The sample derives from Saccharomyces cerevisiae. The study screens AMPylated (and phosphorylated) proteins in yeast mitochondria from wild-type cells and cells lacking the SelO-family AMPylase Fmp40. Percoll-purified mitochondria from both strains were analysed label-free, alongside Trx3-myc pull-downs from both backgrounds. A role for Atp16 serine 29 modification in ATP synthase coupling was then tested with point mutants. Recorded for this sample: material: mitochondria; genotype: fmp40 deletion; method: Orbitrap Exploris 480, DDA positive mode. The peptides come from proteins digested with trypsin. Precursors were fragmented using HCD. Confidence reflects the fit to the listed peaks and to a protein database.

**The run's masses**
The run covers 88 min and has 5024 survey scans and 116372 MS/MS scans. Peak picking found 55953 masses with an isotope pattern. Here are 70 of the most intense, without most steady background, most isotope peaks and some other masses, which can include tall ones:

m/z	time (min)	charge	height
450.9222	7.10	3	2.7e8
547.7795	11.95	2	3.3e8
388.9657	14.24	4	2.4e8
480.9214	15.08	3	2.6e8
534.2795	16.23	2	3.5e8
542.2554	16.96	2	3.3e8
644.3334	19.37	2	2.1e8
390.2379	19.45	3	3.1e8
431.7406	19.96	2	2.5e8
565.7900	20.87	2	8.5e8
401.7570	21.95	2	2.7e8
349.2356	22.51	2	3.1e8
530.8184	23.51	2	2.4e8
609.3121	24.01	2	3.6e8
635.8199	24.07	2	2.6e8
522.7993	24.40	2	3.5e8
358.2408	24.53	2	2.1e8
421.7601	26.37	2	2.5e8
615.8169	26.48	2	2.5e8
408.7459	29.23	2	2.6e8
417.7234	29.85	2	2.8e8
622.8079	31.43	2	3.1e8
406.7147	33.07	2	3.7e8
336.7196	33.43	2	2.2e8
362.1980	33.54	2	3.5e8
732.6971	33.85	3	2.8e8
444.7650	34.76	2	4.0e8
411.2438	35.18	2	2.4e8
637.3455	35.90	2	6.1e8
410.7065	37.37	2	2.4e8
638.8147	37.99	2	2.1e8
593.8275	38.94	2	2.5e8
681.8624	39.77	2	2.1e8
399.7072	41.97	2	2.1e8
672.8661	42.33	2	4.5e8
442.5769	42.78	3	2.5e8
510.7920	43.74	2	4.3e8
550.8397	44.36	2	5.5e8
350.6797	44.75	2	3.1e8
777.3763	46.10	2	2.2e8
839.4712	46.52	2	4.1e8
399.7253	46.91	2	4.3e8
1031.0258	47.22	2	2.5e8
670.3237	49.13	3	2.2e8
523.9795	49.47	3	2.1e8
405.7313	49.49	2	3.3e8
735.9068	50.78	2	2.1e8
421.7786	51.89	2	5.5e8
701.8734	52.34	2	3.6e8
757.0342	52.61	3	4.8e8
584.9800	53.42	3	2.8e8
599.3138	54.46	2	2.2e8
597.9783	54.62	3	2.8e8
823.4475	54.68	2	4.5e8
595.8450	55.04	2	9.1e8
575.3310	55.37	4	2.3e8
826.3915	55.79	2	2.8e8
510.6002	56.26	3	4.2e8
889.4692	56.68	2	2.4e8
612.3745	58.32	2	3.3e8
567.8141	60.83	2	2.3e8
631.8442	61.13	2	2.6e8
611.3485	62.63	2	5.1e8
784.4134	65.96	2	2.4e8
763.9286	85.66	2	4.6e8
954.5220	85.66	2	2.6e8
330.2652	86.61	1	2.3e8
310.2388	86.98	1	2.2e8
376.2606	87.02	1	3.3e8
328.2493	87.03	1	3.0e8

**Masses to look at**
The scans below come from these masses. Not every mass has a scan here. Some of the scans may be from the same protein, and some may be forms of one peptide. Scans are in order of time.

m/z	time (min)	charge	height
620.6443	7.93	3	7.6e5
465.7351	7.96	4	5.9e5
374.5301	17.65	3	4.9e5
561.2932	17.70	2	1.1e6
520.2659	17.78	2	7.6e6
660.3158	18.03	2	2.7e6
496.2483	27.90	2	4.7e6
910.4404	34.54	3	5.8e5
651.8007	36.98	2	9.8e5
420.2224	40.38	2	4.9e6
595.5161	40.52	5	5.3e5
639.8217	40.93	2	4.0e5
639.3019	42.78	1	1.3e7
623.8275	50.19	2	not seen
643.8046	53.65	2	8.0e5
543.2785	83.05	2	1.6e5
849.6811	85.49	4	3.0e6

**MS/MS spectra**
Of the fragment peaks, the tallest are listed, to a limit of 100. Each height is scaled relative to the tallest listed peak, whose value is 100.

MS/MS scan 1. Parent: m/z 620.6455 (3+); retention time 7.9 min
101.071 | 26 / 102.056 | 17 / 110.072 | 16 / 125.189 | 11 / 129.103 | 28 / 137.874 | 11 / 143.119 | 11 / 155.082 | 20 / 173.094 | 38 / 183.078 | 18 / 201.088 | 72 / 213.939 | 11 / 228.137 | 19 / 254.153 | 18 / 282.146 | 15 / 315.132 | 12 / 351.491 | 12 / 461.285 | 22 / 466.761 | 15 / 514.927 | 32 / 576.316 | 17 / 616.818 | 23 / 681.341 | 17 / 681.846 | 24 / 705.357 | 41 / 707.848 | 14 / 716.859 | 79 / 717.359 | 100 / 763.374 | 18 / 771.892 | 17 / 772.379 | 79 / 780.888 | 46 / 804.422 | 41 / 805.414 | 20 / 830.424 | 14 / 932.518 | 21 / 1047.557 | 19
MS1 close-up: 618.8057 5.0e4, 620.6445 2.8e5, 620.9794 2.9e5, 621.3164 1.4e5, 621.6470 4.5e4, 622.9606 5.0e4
Proposed peptide: EAVQAENADKVEDASRK
ID confidence: very high, 99%
From: Putative N-terminal acetyltransferase 2 (NAT2, P37293)
Fragment ions:
717.359	y13++ 13C
716.859	y13++
772.379	y14-NH3++
201.088	b2+
780.888	y14++
705.357	y6+
804.422	y7+
173.094	a2+
129.103	y1-H2O+
101.071	imm. Q
681.846	y12++ 13C
616.818	y11++
461.285	y4+
932.518	y8+
228.137	int(VQ)
1047.557	y9+
183.078	b2-H2O+
102.056	a1+
771.892	y14-H2O++
681.341	y12++
576.316	y5+
466.761	y8++
282.146	b3-H2O+
830.424	y15++
707.848	y13-H2O++
315.132	int(AEN)

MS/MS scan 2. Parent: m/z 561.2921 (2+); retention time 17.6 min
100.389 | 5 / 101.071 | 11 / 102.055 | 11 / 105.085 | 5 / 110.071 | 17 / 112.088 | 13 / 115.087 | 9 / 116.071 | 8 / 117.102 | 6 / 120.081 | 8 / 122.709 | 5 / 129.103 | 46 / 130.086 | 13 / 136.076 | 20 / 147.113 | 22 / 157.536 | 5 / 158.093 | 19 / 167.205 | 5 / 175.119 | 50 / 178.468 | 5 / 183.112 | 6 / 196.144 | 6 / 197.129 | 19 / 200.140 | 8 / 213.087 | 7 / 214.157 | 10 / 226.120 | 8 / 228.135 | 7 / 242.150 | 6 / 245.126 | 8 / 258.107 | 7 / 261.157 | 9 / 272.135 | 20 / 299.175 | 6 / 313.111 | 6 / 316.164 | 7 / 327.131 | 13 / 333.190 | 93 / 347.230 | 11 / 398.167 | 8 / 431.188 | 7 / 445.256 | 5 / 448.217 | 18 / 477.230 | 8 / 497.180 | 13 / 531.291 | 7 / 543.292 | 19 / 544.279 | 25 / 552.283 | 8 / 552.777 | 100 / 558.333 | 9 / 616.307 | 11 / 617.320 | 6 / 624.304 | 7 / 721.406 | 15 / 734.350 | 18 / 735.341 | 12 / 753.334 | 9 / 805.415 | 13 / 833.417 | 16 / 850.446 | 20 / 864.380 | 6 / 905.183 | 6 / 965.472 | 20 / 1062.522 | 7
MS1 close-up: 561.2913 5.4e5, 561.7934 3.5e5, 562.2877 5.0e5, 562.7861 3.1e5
Proposed peptide: RDEYLGVGGR
ID confidence: very high, 99%
From: Bis(5'-adenosyl)-triphosphatase (HNT2, P49775)
Fragment ions:
552.777	prec-NH3++
175.119	y1+
136.076	imm. Y
965.472	y9+
850.446	y8+
272.135	b2+
158.093	y1-NH3+
734.350	b6+
833.417	b7+
721.406	y7+
112.088	imm. R-NH3
102.055	imm. E
558.333	y6+
552.283	prec-H2O++
445.256	y5+

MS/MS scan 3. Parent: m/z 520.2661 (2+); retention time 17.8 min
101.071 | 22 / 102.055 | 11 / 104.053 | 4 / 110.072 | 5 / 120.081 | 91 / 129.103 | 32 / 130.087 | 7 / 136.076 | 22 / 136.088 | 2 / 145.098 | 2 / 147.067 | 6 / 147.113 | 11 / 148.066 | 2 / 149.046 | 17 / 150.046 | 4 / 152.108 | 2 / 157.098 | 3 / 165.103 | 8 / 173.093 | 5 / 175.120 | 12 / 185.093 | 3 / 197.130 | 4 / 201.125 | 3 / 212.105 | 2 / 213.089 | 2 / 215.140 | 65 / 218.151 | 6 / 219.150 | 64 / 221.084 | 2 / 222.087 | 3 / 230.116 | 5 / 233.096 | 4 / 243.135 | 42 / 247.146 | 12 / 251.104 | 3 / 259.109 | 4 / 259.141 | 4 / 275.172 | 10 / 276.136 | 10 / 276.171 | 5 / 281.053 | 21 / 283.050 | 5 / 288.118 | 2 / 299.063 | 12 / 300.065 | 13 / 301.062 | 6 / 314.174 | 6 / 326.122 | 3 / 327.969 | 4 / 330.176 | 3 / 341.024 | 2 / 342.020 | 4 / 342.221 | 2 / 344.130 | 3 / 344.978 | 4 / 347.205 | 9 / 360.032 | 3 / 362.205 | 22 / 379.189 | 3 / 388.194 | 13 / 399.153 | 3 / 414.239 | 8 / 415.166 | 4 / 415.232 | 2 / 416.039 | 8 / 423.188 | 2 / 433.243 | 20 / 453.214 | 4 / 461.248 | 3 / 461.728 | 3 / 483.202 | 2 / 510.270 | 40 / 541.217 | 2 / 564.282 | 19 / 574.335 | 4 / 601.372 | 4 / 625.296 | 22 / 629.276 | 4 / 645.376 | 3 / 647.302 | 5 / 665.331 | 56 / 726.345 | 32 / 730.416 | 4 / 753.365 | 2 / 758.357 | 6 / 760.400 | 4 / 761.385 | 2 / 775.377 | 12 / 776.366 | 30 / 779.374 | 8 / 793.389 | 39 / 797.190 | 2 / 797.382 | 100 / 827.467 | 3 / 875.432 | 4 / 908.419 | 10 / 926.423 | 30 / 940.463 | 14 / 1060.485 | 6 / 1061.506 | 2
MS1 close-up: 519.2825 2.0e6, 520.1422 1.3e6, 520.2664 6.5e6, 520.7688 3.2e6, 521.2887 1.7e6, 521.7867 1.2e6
Proposed peptide: VFQTMASGAK
ID confidence: very high, 99%
From: Putative N-terminal acetyltransferase 2 (NAT2, P37293)
Fragment ions:
120.081	imm. F
219.150	a2+
665.331	y7+
793.389	y8+
129.103	y1-H2O+
776.366	y8-NH3+
362.205	y4+
101.071	imm. Q
433.243	y5+
564.282	y6+
940.463	y9+
388.194	y8-H2O++
247.146	b2+
775.377	y8-H2O+
147.113	y1+
275.172	y3+
347.205	a3+
130.087	y1-NH3+
218.151	y2+
104.053	imm. M
461.728	y9-H2O++
201.125	y2-NH3+
415.232	y5-H2O+

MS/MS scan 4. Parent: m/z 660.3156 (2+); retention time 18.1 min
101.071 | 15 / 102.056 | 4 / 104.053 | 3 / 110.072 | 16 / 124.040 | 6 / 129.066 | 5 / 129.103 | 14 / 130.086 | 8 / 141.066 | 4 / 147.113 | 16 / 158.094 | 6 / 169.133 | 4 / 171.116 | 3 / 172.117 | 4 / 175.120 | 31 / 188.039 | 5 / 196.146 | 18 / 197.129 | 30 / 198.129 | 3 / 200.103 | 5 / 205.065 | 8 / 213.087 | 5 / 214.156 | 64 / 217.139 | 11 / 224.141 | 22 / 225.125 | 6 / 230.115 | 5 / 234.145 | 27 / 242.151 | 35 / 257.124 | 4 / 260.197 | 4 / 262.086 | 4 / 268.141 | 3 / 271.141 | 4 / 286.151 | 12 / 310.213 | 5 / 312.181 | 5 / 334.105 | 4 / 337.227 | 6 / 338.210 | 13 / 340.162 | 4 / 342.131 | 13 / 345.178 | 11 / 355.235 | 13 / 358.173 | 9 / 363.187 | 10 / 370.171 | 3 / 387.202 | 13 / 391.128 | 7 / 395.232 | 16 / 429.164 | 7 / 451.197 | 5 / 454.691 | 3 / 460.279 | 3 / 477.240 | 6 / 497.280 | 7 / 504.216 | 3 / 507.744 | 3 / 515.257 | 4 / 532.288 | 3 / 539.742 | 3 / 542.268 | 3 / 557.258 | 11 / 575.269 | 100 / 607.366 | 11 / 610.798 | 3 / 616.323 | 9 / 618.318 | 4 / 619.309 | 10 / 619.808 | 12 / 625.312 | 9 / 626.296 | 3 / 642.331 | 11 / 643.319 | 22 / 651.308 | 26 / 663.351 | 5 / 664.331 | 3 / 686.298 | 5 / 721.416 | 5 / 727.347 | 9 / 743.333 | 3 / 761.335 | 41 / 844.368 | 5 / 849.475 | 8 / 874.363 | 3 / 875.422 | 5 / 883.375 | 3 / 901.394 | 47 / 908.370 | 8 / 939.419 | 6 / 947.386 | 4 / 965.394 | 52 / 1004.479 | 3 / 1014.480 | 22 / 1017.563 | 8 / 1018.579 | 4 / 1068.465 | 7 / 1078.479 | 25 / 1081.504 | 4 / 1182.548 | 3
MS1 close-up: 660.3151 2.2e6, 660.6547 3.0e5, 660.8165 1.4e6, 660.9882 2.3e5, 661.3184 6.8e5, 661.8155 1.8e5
Proposed peptide: QLIGM[+15.9949]GEPDESK
ID confidence: very high, 99%
From: Putative N-terminal acetyltransferase 2 (NAT2, P37293)
Fragment ions:
575.269	y5+
214.156	a2+
965.394	y9+
901.394	y9-CH4SO+
761.335	y7+
242.151	b2+
234.145	y2+
651.308	prec-H2O++
1078.479	y10+
1014.480	y10-CH4SO+
224.141	b2-H2O+
147.113	y1+
395.232	b4-NH3+
101.071	a1+
129.103	y1-H2O+
342.131	int(EPD)
338.210	b3-NH3+
355.235	b3+
557.258	y5-H2O+
345.178	y3-H2O+
363.187	y3+
727.347	b7-H2O+
908.370	y8+
205.065	int(GM[+15.9949])
130.086	y1-NH3+
391.128	int(GM[+15.9949]GE)
429.164	int(PDES)
1068.465	b10-H2O+
337.227	b3-H2O+
225.125	b2-NH3+
939.419	b9-H2O+
213.087	int(PD)
686.298	y6-H2O+
844.368	y8-CH4SO+
262.086	int(GM[+15.9949]G)
102.056	imm. E
947.386	y9-H2O+
104.053	imm. M
542.268	b5-NH3+
539.742	y10++
454.691	y8++
507.744	y10-CH4SO++

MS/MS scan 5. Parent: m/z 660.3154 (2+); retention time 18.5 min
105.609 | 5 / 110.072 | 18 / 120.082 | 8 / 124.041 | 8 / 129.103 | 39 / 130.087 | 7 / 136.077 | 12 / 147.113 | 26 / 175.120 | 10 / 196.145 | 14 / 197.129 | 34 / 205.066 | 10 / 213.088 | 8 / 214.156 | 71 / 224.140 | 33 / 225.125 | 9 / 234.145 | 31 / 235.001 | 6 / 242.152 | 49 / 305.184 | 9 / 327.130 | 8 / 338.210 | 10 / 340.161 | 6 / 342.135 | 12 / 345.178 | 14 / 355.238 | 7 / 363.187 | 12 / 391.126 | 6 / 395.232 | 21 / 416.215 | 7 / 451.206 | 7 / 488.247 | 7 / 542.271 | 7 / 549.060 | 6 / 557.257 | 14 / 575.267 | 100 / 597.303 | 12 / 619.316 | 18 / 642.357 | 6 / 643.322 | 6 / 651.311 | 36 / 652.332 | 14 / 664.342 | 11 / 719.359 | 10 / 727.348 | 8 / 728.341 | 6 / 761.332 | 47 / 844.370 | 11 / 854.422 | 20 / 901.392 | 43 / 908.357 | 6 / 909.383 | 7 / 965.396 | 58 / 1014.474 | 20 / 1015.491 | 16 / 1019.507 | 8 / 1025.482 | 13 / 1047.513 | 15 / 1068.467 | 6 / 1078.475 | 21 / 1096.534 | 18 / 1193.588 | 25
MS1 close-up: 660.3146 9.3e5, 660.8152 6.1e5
Same precursor as scan 4 and at about the same time. Recurring here: that scan's y1+, y2+, y3+, y5+, y7+, y8+, y9+ and y10+.
Proposed peptide: QLIGM[+15.9949]GEPDESK
ID confidence: very high, 99%
From: Putative N-terminal acetyltransferase 2 (NAT2, P37293)
Fragment ions:
575.267	y5+
214.156	a2+
965.396	y9+
242.152	b2+
761.332	y7+
901.392	y9-CH4SO+
129.103	y1-H2O+
651.311	prec-H2O++
224.140	b2-H2O+
234.145	y2+
147.113	y1+
395.232	b4-NH3+
1078.475	y10+
1014.474	y10-CH4SO+
345.178	y3-H2O+
557.257	y5-H2O+
363.187	y3+
844.370	y8-CH4SO+
205.066	int(GM[+15.9949])
338.210	b3-NH3+
225.125	b2-NH3+
213.088	int(PD)
727.348	b7-H2O+
130.087	y1-NH3+
542.271	b5-NH3+
355.238	b3+
391.126	int(GM[+15.9949]GE)
1068.467	b10-H2O+
728.341	b7-NH3+
908.357	y8+

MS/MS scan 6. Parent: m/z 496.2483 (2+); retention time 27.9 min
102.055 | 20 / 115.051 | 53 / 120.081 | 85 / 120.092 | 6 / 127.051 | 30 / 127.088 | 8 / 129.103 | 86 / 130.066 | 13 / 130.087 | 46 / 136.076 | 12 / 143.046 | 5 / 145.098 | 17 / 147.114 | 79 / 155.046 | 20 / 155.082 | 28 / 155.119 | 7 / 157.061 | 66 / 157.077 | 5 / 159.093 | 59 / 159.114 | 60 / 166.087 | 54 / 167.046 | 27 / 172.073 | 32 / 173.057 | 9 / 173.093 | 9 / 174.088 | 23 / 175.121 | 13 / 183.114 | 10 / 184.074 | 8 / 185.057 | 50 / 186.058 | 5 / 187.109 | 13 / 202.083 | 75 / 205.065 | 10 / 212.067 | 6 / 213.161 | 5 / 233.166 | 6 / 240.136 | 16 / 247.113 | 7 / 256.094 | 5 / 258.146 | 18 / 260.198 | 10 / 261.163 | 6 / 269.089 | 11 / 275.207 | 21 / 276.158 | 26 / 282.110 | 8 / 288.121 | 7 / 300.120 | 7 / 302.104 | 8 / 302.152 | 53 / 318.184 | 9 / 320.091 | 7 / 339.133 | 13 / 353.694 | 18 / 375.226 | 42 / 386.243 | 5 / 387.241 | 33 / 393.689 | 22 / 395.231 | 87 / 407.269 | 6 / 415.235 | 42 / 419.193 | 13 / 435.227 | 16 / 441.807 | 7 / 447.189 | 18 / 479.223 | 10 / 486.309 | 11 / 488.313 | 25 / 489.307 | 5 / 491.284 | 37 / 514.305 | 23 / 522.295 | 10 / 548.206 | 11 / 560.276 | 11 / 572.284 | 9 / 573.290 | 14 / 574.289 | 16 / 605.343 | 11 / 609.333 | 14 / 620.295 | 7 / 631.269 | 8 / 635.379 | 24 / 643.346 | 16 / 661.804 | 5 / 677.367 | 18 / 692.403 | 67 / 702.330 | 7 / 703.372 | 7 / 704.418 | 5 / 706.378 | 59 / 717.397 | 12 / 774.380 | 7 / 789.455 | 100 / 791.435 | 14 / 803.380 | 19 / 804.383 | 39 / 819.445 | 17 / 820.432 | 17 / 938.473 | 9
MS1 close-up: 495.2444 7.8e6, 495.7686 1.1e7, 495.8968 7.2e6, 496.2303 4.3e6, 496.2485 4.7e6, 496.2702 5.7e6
Proposed peptide: GNNPSDFIK
ID confidence: very high, 99%
From: Putative N-terminal acetyltransferase 2 (NAT2, P37293)
Fragment ions:
129.103	y1-H2O+
120.081	imm. F
147.114	y1+
706.378	y6+
130.087	y1-NH3+
172.073	b2+
155.046	b2-NH3+
353.694	y6++
820.432	y7+
609.333	y5+
269.089	b3-NH3+
260.198	y2+
522.295	y4+
407.269	y3+
Probably mixed in: SNPGFIVEK, 2+, precursor 495.77. Ions: b2+ 202.083, y2+ 276.158, y3+ 375.226, y4+ 488.313, y5+ 635.379, y6+ 692.403, y7+ 789.455

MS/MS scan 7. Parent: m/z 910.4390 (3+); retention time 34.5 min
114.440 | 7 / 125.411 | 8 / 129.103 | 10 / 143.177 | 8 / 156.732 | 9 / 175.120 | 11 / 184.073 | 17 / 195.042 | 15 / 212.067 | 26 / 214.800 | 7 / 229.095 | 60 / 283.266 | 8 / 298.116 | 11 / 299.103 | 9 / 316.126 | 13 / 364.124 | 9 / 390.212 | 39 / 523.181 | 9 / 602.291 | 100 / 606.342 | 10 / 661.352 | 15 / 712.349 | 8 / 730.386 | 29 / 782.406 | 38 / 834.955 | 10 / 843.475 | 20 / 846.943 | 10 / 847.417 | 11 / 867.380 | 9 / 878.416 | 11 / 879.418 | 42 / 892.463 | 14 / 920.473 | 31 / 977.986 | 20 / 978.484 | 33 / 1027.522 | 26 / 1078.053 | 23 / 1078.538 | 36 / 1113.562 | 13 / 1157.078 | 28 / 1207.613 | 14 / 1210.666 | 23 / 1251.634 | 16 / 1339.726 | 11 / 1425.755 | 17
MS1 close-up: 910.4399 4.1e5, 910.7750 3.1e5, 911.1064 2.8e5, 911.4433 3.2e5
Proposed peptide: NNSTSATVDGDELSQGPNVLKPDSQR
ID confidence: very high, 99%
From: Bis(5'-adenosyl)-triphosphatase (HNT2, P49775)
Fragment ions:
602.291	y5+
229.095	b2+
390.212	y3+
978.484	y18++ 13C
920.473	y17++
730.386	y6+
1157.078	y22++
1027.522	y19++
212.067	b2-NH3+
1078.053	y20++
1210.666	y11+
977.986	y18++
843.475	y7+
1425.755	y13+
661.352	y12-NH3++
1207.613	y23++
316.126	b3+
1113.562	y21++
298.116	b3-H2O+
175.120	y1+
299.103	b3-NH3+

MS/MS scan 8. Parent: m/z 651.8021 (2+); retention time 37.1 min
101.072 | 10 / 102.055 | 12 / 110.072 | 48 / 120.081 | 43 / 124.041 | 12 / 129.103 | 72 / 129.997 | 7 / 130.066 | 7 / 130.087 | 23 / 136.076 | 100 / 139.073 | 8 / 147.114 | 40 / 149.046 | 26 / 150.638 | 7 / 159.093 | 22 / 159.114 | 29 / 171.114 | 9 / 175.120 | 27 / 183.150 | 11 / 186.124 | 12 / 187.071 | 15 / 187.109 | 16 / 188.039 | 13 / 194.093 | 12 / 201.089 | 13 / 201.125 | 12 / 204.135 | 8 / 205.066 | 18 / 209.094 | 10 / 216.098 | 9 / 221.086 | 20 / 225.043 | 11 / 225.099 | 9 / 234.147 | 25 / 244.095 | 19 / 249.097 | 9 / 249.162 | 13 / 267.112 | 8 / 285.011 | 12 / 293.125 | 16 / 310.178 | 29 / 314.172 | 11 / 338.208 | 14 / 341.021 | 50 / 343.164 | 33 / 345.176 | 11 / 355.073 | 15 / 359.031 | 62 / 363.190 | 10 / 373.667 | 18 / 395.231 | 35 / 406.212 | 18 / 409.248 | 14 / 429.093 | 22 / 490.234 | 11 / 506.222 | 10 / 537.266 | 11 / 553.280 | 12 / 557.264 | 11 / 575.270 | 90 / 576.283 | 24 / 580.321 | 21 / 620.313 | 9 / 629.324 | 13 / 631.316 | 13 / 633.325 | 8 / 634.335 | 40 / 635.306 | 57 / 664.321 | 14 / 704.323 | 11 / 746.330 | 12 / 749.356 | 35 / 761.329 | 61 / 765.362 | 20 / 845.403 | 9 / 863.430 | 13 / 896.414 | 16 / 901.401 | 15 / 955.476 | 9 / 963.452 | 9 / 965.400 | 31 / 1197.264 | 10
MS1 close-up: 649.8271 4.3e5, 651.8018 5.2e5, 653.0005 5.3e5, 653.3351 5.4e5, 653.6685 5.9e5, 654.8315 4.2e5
Relative to scan 5, this peptide measures about 17.03 Da lighter. The peaks in common include that scan's y1+, y2+, y3+, y5+, y7+ and y9+. Shifted by that mass: that scan's b3+ to 338.208.
Proposed peptide: [-17.0265]-QLIGM[+15.9949]GEPDESK
ID confidence: very high, 99%
From: Putative N-terminal acetyltransferase 2 (NAT2, P37293)
Fragment ions:
575.270	y5+
129.103	y1-H2O+
761.329	y7+
147.114	y1+
395.231	b4+
965.400	y9+
234.147	y2+
130.087	y1-NH3+
901.401	y9-CH4SO+
338.208	b3+
102.055	imm. E
704.323	y6+
345.176	y3-H2O+
557.264	y5-H2O+
101.072	imm. Q
363.190	y3+

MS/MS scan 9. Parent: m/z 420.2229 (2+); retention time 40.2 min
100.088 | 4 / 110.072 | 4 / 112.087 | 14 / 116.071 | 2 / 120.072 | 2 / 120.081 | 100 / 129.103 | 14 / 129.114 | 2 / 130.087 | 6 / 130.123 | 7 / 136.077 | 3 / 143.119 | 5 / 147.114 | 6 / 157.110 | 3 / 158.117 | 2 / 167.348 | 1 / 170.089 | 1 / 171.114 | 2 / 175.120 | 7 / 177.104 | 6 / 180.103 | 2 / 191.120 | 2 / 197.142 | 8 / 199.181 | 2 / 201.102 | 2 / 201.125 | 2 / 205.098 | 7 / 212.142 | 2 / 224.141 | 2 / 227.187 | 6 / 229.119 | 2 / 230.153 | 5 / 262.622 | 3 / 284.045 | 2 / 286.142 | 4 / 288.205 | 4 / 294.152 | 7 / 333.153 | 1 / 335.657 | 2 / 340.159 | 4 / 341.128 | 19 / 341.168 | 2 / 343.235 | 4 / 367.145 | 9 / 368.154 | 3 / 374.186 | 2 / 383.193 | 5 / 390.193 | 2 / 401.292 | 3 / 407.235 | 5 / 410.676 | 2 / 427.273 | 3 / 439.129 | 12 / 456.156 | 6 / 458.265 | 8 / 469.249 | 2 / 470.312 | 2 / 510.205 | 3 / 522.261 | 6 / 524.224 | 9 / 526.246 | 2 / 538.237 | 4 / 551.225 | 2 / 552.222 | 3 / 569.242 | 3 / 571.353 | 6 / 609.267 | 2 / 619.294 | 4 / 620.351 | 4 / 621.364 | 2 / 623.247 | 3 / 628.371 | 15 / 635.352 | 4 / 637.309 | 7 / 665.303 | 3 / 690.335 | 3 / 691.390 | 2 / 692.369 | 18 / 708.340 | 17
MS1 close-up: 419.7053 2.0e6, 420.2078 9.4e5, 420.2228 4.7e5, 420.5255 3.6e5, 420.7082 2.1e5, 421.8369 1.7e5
Proposed peptide: FGIDLM[+15.9949]K
ID confidence: very high, 99%
From: Putative N-terminal acetyltransferase 2 (NAT2, P37293)
Fragment ions:
120.081	imm. F
692.369	y6+
628.371	y6-CH4SO+
129.103	y1-H2O+
458.265	y4-CH4SO+
294.152	y2+
205.098	b2+
130.087	y1-NH3+
522.261	y4+
147.114	y1+
177.104	a2+
571.353	y5-CH4SO+
407.235	y3+
230.153	y2-CH4SO+
635.352	y5+
343.235	y3-CH4SO+
286.142	int(GID)

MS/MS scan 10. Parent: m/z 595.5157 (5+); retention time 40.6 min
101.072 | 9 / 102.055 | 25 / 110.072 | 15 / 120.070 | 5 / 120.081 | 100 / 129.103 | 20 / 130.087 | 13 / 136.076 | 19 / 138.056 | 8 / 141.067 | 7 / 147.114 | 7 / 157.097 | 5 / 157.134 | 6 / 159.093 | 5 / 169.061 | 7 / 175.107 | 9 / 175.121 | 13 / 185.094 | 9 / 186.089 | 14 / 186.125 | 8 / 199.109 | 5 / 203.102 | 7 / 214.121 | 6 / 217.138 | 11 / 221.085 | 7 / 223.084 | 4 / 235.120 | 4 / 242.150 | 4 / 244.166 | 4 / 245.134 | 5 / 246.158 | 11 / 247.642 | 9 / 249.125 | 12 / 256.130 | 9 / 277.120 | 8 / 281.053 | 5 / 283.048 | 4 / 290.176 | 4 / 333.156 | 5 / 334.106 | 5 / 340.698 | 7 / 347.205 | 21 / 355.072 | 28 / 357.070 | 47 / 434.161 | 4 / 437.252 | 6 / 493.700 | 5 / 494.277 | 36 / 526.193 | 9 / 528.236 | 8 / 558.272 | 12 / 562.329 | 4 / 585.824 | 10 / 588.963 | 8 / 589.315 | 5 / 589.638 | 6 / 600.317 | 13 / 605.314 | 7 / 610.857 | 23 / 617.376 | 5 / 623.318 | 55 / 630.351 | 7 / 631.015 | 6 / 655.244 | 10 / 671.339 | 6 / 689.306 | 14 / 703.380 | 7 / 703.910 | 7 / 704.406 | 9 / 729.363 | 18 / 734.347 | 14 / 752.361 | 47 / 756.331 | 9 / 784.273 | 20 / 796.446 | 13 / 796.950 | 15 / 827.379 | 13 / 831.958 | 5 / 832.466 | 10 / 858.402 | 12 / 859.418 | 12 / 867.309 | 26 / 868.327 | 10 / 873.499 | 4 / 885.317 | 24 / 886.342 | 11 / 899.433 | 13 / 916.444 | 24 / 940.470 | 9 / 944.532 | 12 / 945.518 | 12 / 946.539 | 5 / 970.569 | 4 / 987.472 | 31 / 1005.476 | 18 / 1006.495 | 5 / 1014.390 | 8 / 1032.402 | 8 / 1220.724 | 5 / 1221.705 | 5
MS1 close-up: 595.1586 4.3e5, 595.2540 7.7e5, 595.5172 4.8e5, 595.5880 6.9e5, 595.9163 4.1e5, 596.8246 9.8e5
Proposed peptide: ADSINVAIQDGPEAGQSVPHLHTHIIPR as its M+1 isotope
ID confidence: high, 85%
From: Bis(5'-adenosyl)-triphosphatase (HNT2, P49775)
Fragment ions:
102.055	imm. E
610.857	y10++
796.950	y14++ 13C
110.072	imm. H
796.446	y14++
175.121	y1+
246.158	y6+++
832.466	y15++ 13C
704.406	y12++ 13C
101.072	imm. Q
703.910	y12++
630.351	y17+++
169.061	b2-H2O+
671.339	b7+
437.252	y7++
831.958	y15++
1220.724	y10+
873.499	y7+
562.329	y9++

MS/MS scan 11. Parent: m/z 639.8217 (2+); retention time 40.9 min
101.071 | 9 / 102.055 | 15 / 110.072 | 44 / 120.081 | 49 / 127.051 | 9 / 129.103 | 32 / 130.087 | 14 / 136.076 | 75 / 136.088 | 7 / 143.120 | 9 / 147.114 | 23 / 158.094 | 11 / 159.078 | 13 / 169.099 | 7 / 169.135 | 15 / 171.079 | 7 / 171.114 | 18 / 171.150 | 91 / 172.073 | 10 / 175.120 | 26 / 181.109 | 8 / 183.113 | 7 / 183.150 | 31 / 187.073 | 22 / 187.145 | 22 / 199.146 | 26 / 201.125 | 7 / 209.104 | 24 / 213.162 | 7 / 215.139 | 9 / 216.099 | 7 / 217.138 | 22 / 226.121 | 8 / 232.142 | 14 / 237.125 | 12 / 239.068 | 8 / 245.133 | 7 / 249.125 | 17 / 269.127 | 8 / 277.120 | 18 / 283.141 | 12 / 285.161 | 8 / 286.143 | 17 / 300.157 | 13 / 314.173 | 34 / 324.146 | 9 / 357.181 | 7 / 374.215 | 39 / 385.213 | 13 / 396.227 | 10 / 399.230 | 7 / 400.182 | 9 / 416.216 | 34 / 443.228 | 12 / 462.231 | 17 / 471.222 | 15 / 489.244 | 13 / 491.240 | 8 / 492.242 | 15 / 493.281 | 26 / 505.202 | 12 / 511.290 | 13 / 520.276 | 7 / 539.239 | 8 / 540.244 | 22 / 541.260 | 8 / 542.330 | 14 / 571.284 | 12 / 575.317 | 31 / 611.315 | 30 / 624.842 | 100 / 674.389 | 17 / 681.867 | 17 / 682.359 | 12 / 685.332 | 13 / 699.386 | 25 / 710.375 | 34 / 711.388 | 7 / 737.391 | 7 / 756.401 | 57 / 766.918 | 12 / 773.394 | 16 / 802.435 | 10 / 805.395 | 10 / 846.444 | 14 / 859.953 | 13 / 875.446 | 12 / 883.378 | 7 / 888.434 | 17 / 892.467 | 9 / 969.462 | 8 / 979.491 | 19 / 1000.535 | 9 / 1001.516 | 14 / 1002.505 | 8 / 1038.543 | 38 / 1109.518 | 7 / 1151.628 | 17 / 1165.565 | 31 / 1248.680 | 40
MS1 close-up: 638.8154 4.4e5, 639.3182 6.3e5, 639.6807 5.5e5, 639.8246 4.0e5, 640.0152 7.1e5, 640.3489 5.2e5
Proposed peptide: IGESW[+31.9898]VITEGR
ID confidence: low, 40%
From: Cytochrome c oxidase subunit 26, mitochondrial (COX26, Q2V2P9), if the peptide is right
Fragment ions:
1165.565	y10+
575.317	y5+
175.120	y1+
979.491	y8+
171.114	b2+
462.231	y4+
674.389	y6+
102.055	imm. E
232.142	y2+
300.157	b3+
158.094	y1-NH3+
143.120	a2+
892.467	y7+

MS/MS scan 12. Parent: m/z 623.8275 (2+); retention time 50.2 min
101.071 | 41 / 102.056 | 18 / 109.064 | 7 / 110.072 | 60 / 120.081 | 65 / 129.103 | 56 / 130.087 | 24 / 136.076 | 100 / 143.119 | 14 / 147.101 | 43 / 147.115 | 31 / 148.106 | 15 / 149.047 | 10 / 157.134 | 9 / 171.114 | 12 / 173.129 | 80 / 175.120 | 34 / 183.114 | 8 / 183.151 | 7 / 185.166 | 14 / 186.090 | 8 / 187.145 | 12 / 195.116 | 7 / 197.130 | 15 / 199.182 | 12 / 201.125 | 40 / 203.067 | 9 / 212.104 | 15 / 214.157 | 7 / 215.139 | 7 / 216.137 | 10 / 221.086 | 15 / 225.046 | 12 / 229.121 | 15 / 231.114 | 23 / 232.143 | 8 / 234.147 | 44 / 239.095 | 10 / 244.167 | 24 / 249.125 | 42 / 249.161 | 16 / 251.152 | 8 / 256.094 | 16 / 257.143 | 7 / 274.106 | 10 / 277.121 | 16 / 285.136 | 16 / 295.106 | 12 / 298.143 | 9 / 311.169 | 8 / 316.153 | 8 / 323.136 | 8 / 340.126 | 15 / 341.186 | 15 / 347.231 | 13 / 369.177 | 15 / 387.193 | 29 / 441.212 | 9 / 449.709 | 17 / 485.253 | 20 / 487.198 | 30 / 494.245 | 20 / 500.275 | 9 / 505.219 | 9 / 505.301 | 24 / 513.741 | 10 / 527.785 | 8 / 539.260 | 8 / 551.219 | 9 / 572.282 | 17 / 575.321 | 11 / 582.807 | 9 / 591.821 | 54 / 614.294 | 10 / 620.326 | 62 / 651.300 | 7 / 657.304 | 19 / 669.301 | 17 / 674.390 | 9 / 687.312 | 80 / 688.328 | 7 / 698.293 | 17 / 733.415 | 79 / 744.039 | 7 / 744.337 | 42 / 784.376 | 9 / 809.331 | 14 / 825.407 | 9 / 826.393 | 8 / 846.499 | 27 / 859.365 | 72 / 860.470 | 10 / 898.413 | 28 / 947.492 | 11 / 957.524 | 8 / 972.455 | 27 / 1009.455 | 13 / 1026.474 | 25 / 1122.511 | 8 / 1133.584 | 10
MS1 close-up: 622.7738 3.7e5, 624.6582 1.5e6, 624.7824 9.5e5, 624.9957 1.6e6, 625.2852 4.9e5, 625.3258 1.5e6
Proposed peptide: IGESWVITEGR
ID confidence: high, 90%
From: Cytochrome c oxidase subunit 26, mitochondrial (COX26, Q2V2P9)
Fragment ions:
175.120	y1+
387.193	b4+
102.056	imm. E
369.177	b4-H2O+
143.119	a2+
171.114	b2+
947.492	y8+
575.321	y5+
860.470	y7+
1133.584	y10+
674.390	y6+
232.143	y2+
Probably mixed in: EFIDSYGFDR, 2+, precursor 624.78. Ions: b2+ 277.121, y5+ 657.304, y6+ 744.337, y7+ 859.365, y8+ 972.455

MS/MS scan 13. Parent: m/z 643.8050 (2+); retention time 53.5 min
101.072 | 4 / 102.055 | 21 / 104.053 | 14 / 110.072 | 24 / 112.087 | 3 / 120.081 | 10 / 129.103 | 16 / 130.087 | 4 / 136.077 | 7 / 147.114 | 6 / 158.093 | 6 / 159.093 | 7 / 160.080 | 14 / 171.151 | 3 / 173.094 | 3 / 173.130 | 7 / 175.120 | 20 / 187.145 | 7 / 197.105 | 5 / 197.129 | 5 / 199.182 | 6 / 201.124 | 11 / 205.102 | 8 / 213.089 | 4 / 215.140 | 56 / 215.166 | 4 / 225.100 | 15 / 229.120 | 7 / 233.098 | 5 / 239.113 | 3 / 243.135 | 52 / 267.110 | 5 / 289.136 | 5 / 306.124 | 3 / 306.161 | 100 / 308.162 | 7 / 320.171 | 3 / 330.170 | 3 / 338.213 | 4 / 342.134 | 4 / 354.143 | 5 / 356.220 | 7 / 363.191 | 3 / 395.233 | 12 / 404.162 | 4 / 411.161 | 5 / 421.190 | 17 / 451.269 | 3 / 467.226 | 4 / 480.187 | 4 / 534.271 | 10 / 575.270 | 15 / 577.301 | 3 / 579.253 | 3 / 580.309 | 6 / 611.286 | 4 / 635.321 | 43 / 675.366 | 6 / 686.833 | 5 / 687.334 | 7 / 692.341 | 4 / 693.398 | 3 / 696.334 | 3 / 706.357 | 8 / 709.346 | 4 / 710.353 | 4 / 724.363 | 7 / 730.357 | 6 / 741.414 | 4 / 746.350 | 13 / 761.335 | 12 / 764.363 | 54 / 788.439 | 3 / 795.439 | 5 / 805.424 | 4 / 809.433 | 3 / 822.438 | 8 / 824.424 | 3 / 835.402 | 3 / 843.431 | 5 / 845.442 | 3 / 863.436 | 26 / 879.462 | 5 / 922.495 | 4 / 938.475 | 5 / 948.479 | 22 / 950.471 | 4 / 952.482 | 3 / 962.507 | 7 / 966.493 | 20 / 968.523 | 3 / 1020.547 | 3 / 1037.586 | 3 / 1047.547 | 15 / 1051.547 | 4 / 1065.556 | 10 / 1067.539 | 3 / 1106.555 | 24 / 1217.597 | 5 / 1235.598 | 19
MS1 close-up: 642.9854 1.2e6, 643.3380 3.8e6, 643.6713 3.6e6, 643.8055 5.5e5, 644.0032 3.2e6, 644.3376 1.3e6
Against scan 8, the neutral mass is about 15.99 Da lighter. The peaks in common include that scan's b3+, b4+, y1+, y3+, y5+ and y7+.
Proposed peptide: [-17.0265]-QLIGMGEPDESK
ID confidence: high, 90%
From: Putative N-terminal acetyltransferase 2 (NAT2, P37293)
Fragment ions:
102.055	imm. E
129.103	y1-H2O+
575.270	y5+
104.053	imm. M
395.233	b4+
761.335	y7+
147.114	y1+
197.129	a2+
130.087	y1-NH3+
101.072	imm. Q
338.213	b3+
363.191	y3+
Probably mixed in: LEILSHEGSVVETIDMR, 3+, precursor 643.34. Ions: y1+ 175.120, b2+ 243.135, y2+ 306.161, b3+ 356.220, y3+ 421.190, y5+ 635.321, b6+ 693.398, y6+ 764.363, b7+ 822.438, y7+ 863.436, b8+ 879.462, y8+ 962.507, b9+ 966.493, y10+ 1106.555, y11+ 1235.598

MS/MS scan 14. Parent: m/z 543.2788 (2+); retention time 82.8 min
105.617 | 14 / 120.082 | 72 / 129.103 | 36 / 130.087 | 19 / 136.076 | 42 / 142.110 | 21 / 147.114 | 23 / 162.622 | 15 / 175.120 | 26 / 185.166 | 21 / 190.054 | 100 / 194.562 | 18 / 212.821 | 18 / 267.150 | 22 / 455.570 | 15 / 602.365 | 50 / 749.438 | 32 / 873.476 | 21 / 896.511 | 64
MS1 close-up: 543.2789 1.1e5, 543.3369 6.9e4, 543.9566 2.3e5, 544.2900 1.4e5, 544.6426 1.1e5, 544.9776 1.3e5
Proposed peptide: [+42.0106]-M[+15.9949]FFSQVLR
ID confidence: very high, 99%
From: Cytochrome c oxidase subunit 26, mitochondrial (COX26, Q2V2P9)
Fragment ions:
190.054	b1+
120.082	imm. F
896.511	y7+
602.365	y5+
749.438	y6+
175.120	y1+

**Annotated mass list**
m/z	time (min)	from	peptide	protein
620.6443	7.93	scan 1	EAVQAENADKVEDASRK	NAT2
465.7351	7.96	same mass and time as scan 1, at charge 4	EAVQAENADKVEDASRK	NAT2
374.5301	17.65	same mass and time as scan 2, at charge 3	RDEYLGVGGR	HNT2
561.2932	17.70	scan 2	RDEYLGVGGR	HNT2
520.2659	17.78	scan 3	VFQTMASGAK	NAT2
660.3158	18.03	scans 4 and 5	QLIGM[+15.9949]GEPDESK	NAT2
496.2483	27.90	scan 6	GNNPSDFIK	NAT2
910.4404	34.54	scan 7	NNSTSATVDGDELSQGPNVLKPDSQR	HNT2
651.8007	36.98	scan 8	[-17.0265]-QLIGM[+15.9949]GEPDESK	NAT2
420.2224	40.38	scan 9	FGIDLM[+15.9949]K	NAT2
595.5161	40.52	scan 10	ADSINVAIQDGPEAGQSVPHLHTHIIPR as its M+1 isotope	HNT2
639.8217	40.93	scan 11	IGESW[+31.9898]VITEGR (only a guess)	COX26, if the peptide is right
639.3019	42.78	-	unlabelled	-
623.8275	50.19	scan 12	IGESWVITEGR	COX26
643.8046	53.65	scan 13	[-17.0265]-QLIGMGEPDESK	NAT2
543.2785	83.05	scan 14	[+42.0106]-M[+15.9949]FFSQVLR	COX26
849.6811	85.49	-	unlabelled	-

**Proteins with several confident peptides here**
- Scans 1, 3, 4, 5, 6, 8, 9 and 13: 5 peptides of Putative N-terminal acetyltransferase 2 (NAT2, P37293). These scans cover residues 140-151, 164-180, 230-236, 241-250 and 255-263 of its 288 residues.
- Scans 2, 7 and 10: 3 peptides of Bis(5'-adenosyl)-triphosphatase (HNT2, P49775). These scans cover residues 77-104, 134-143 and 148-173 of its 206 residues.
- Scans 12 and 14: 2 peptides of Cytochrome c oxidase subunit 26, mitochondrial (COX26, Q2V2P9). These scans cover residues 1-8 and 24-34 of its 66 residues. Scan 11 may belong here too.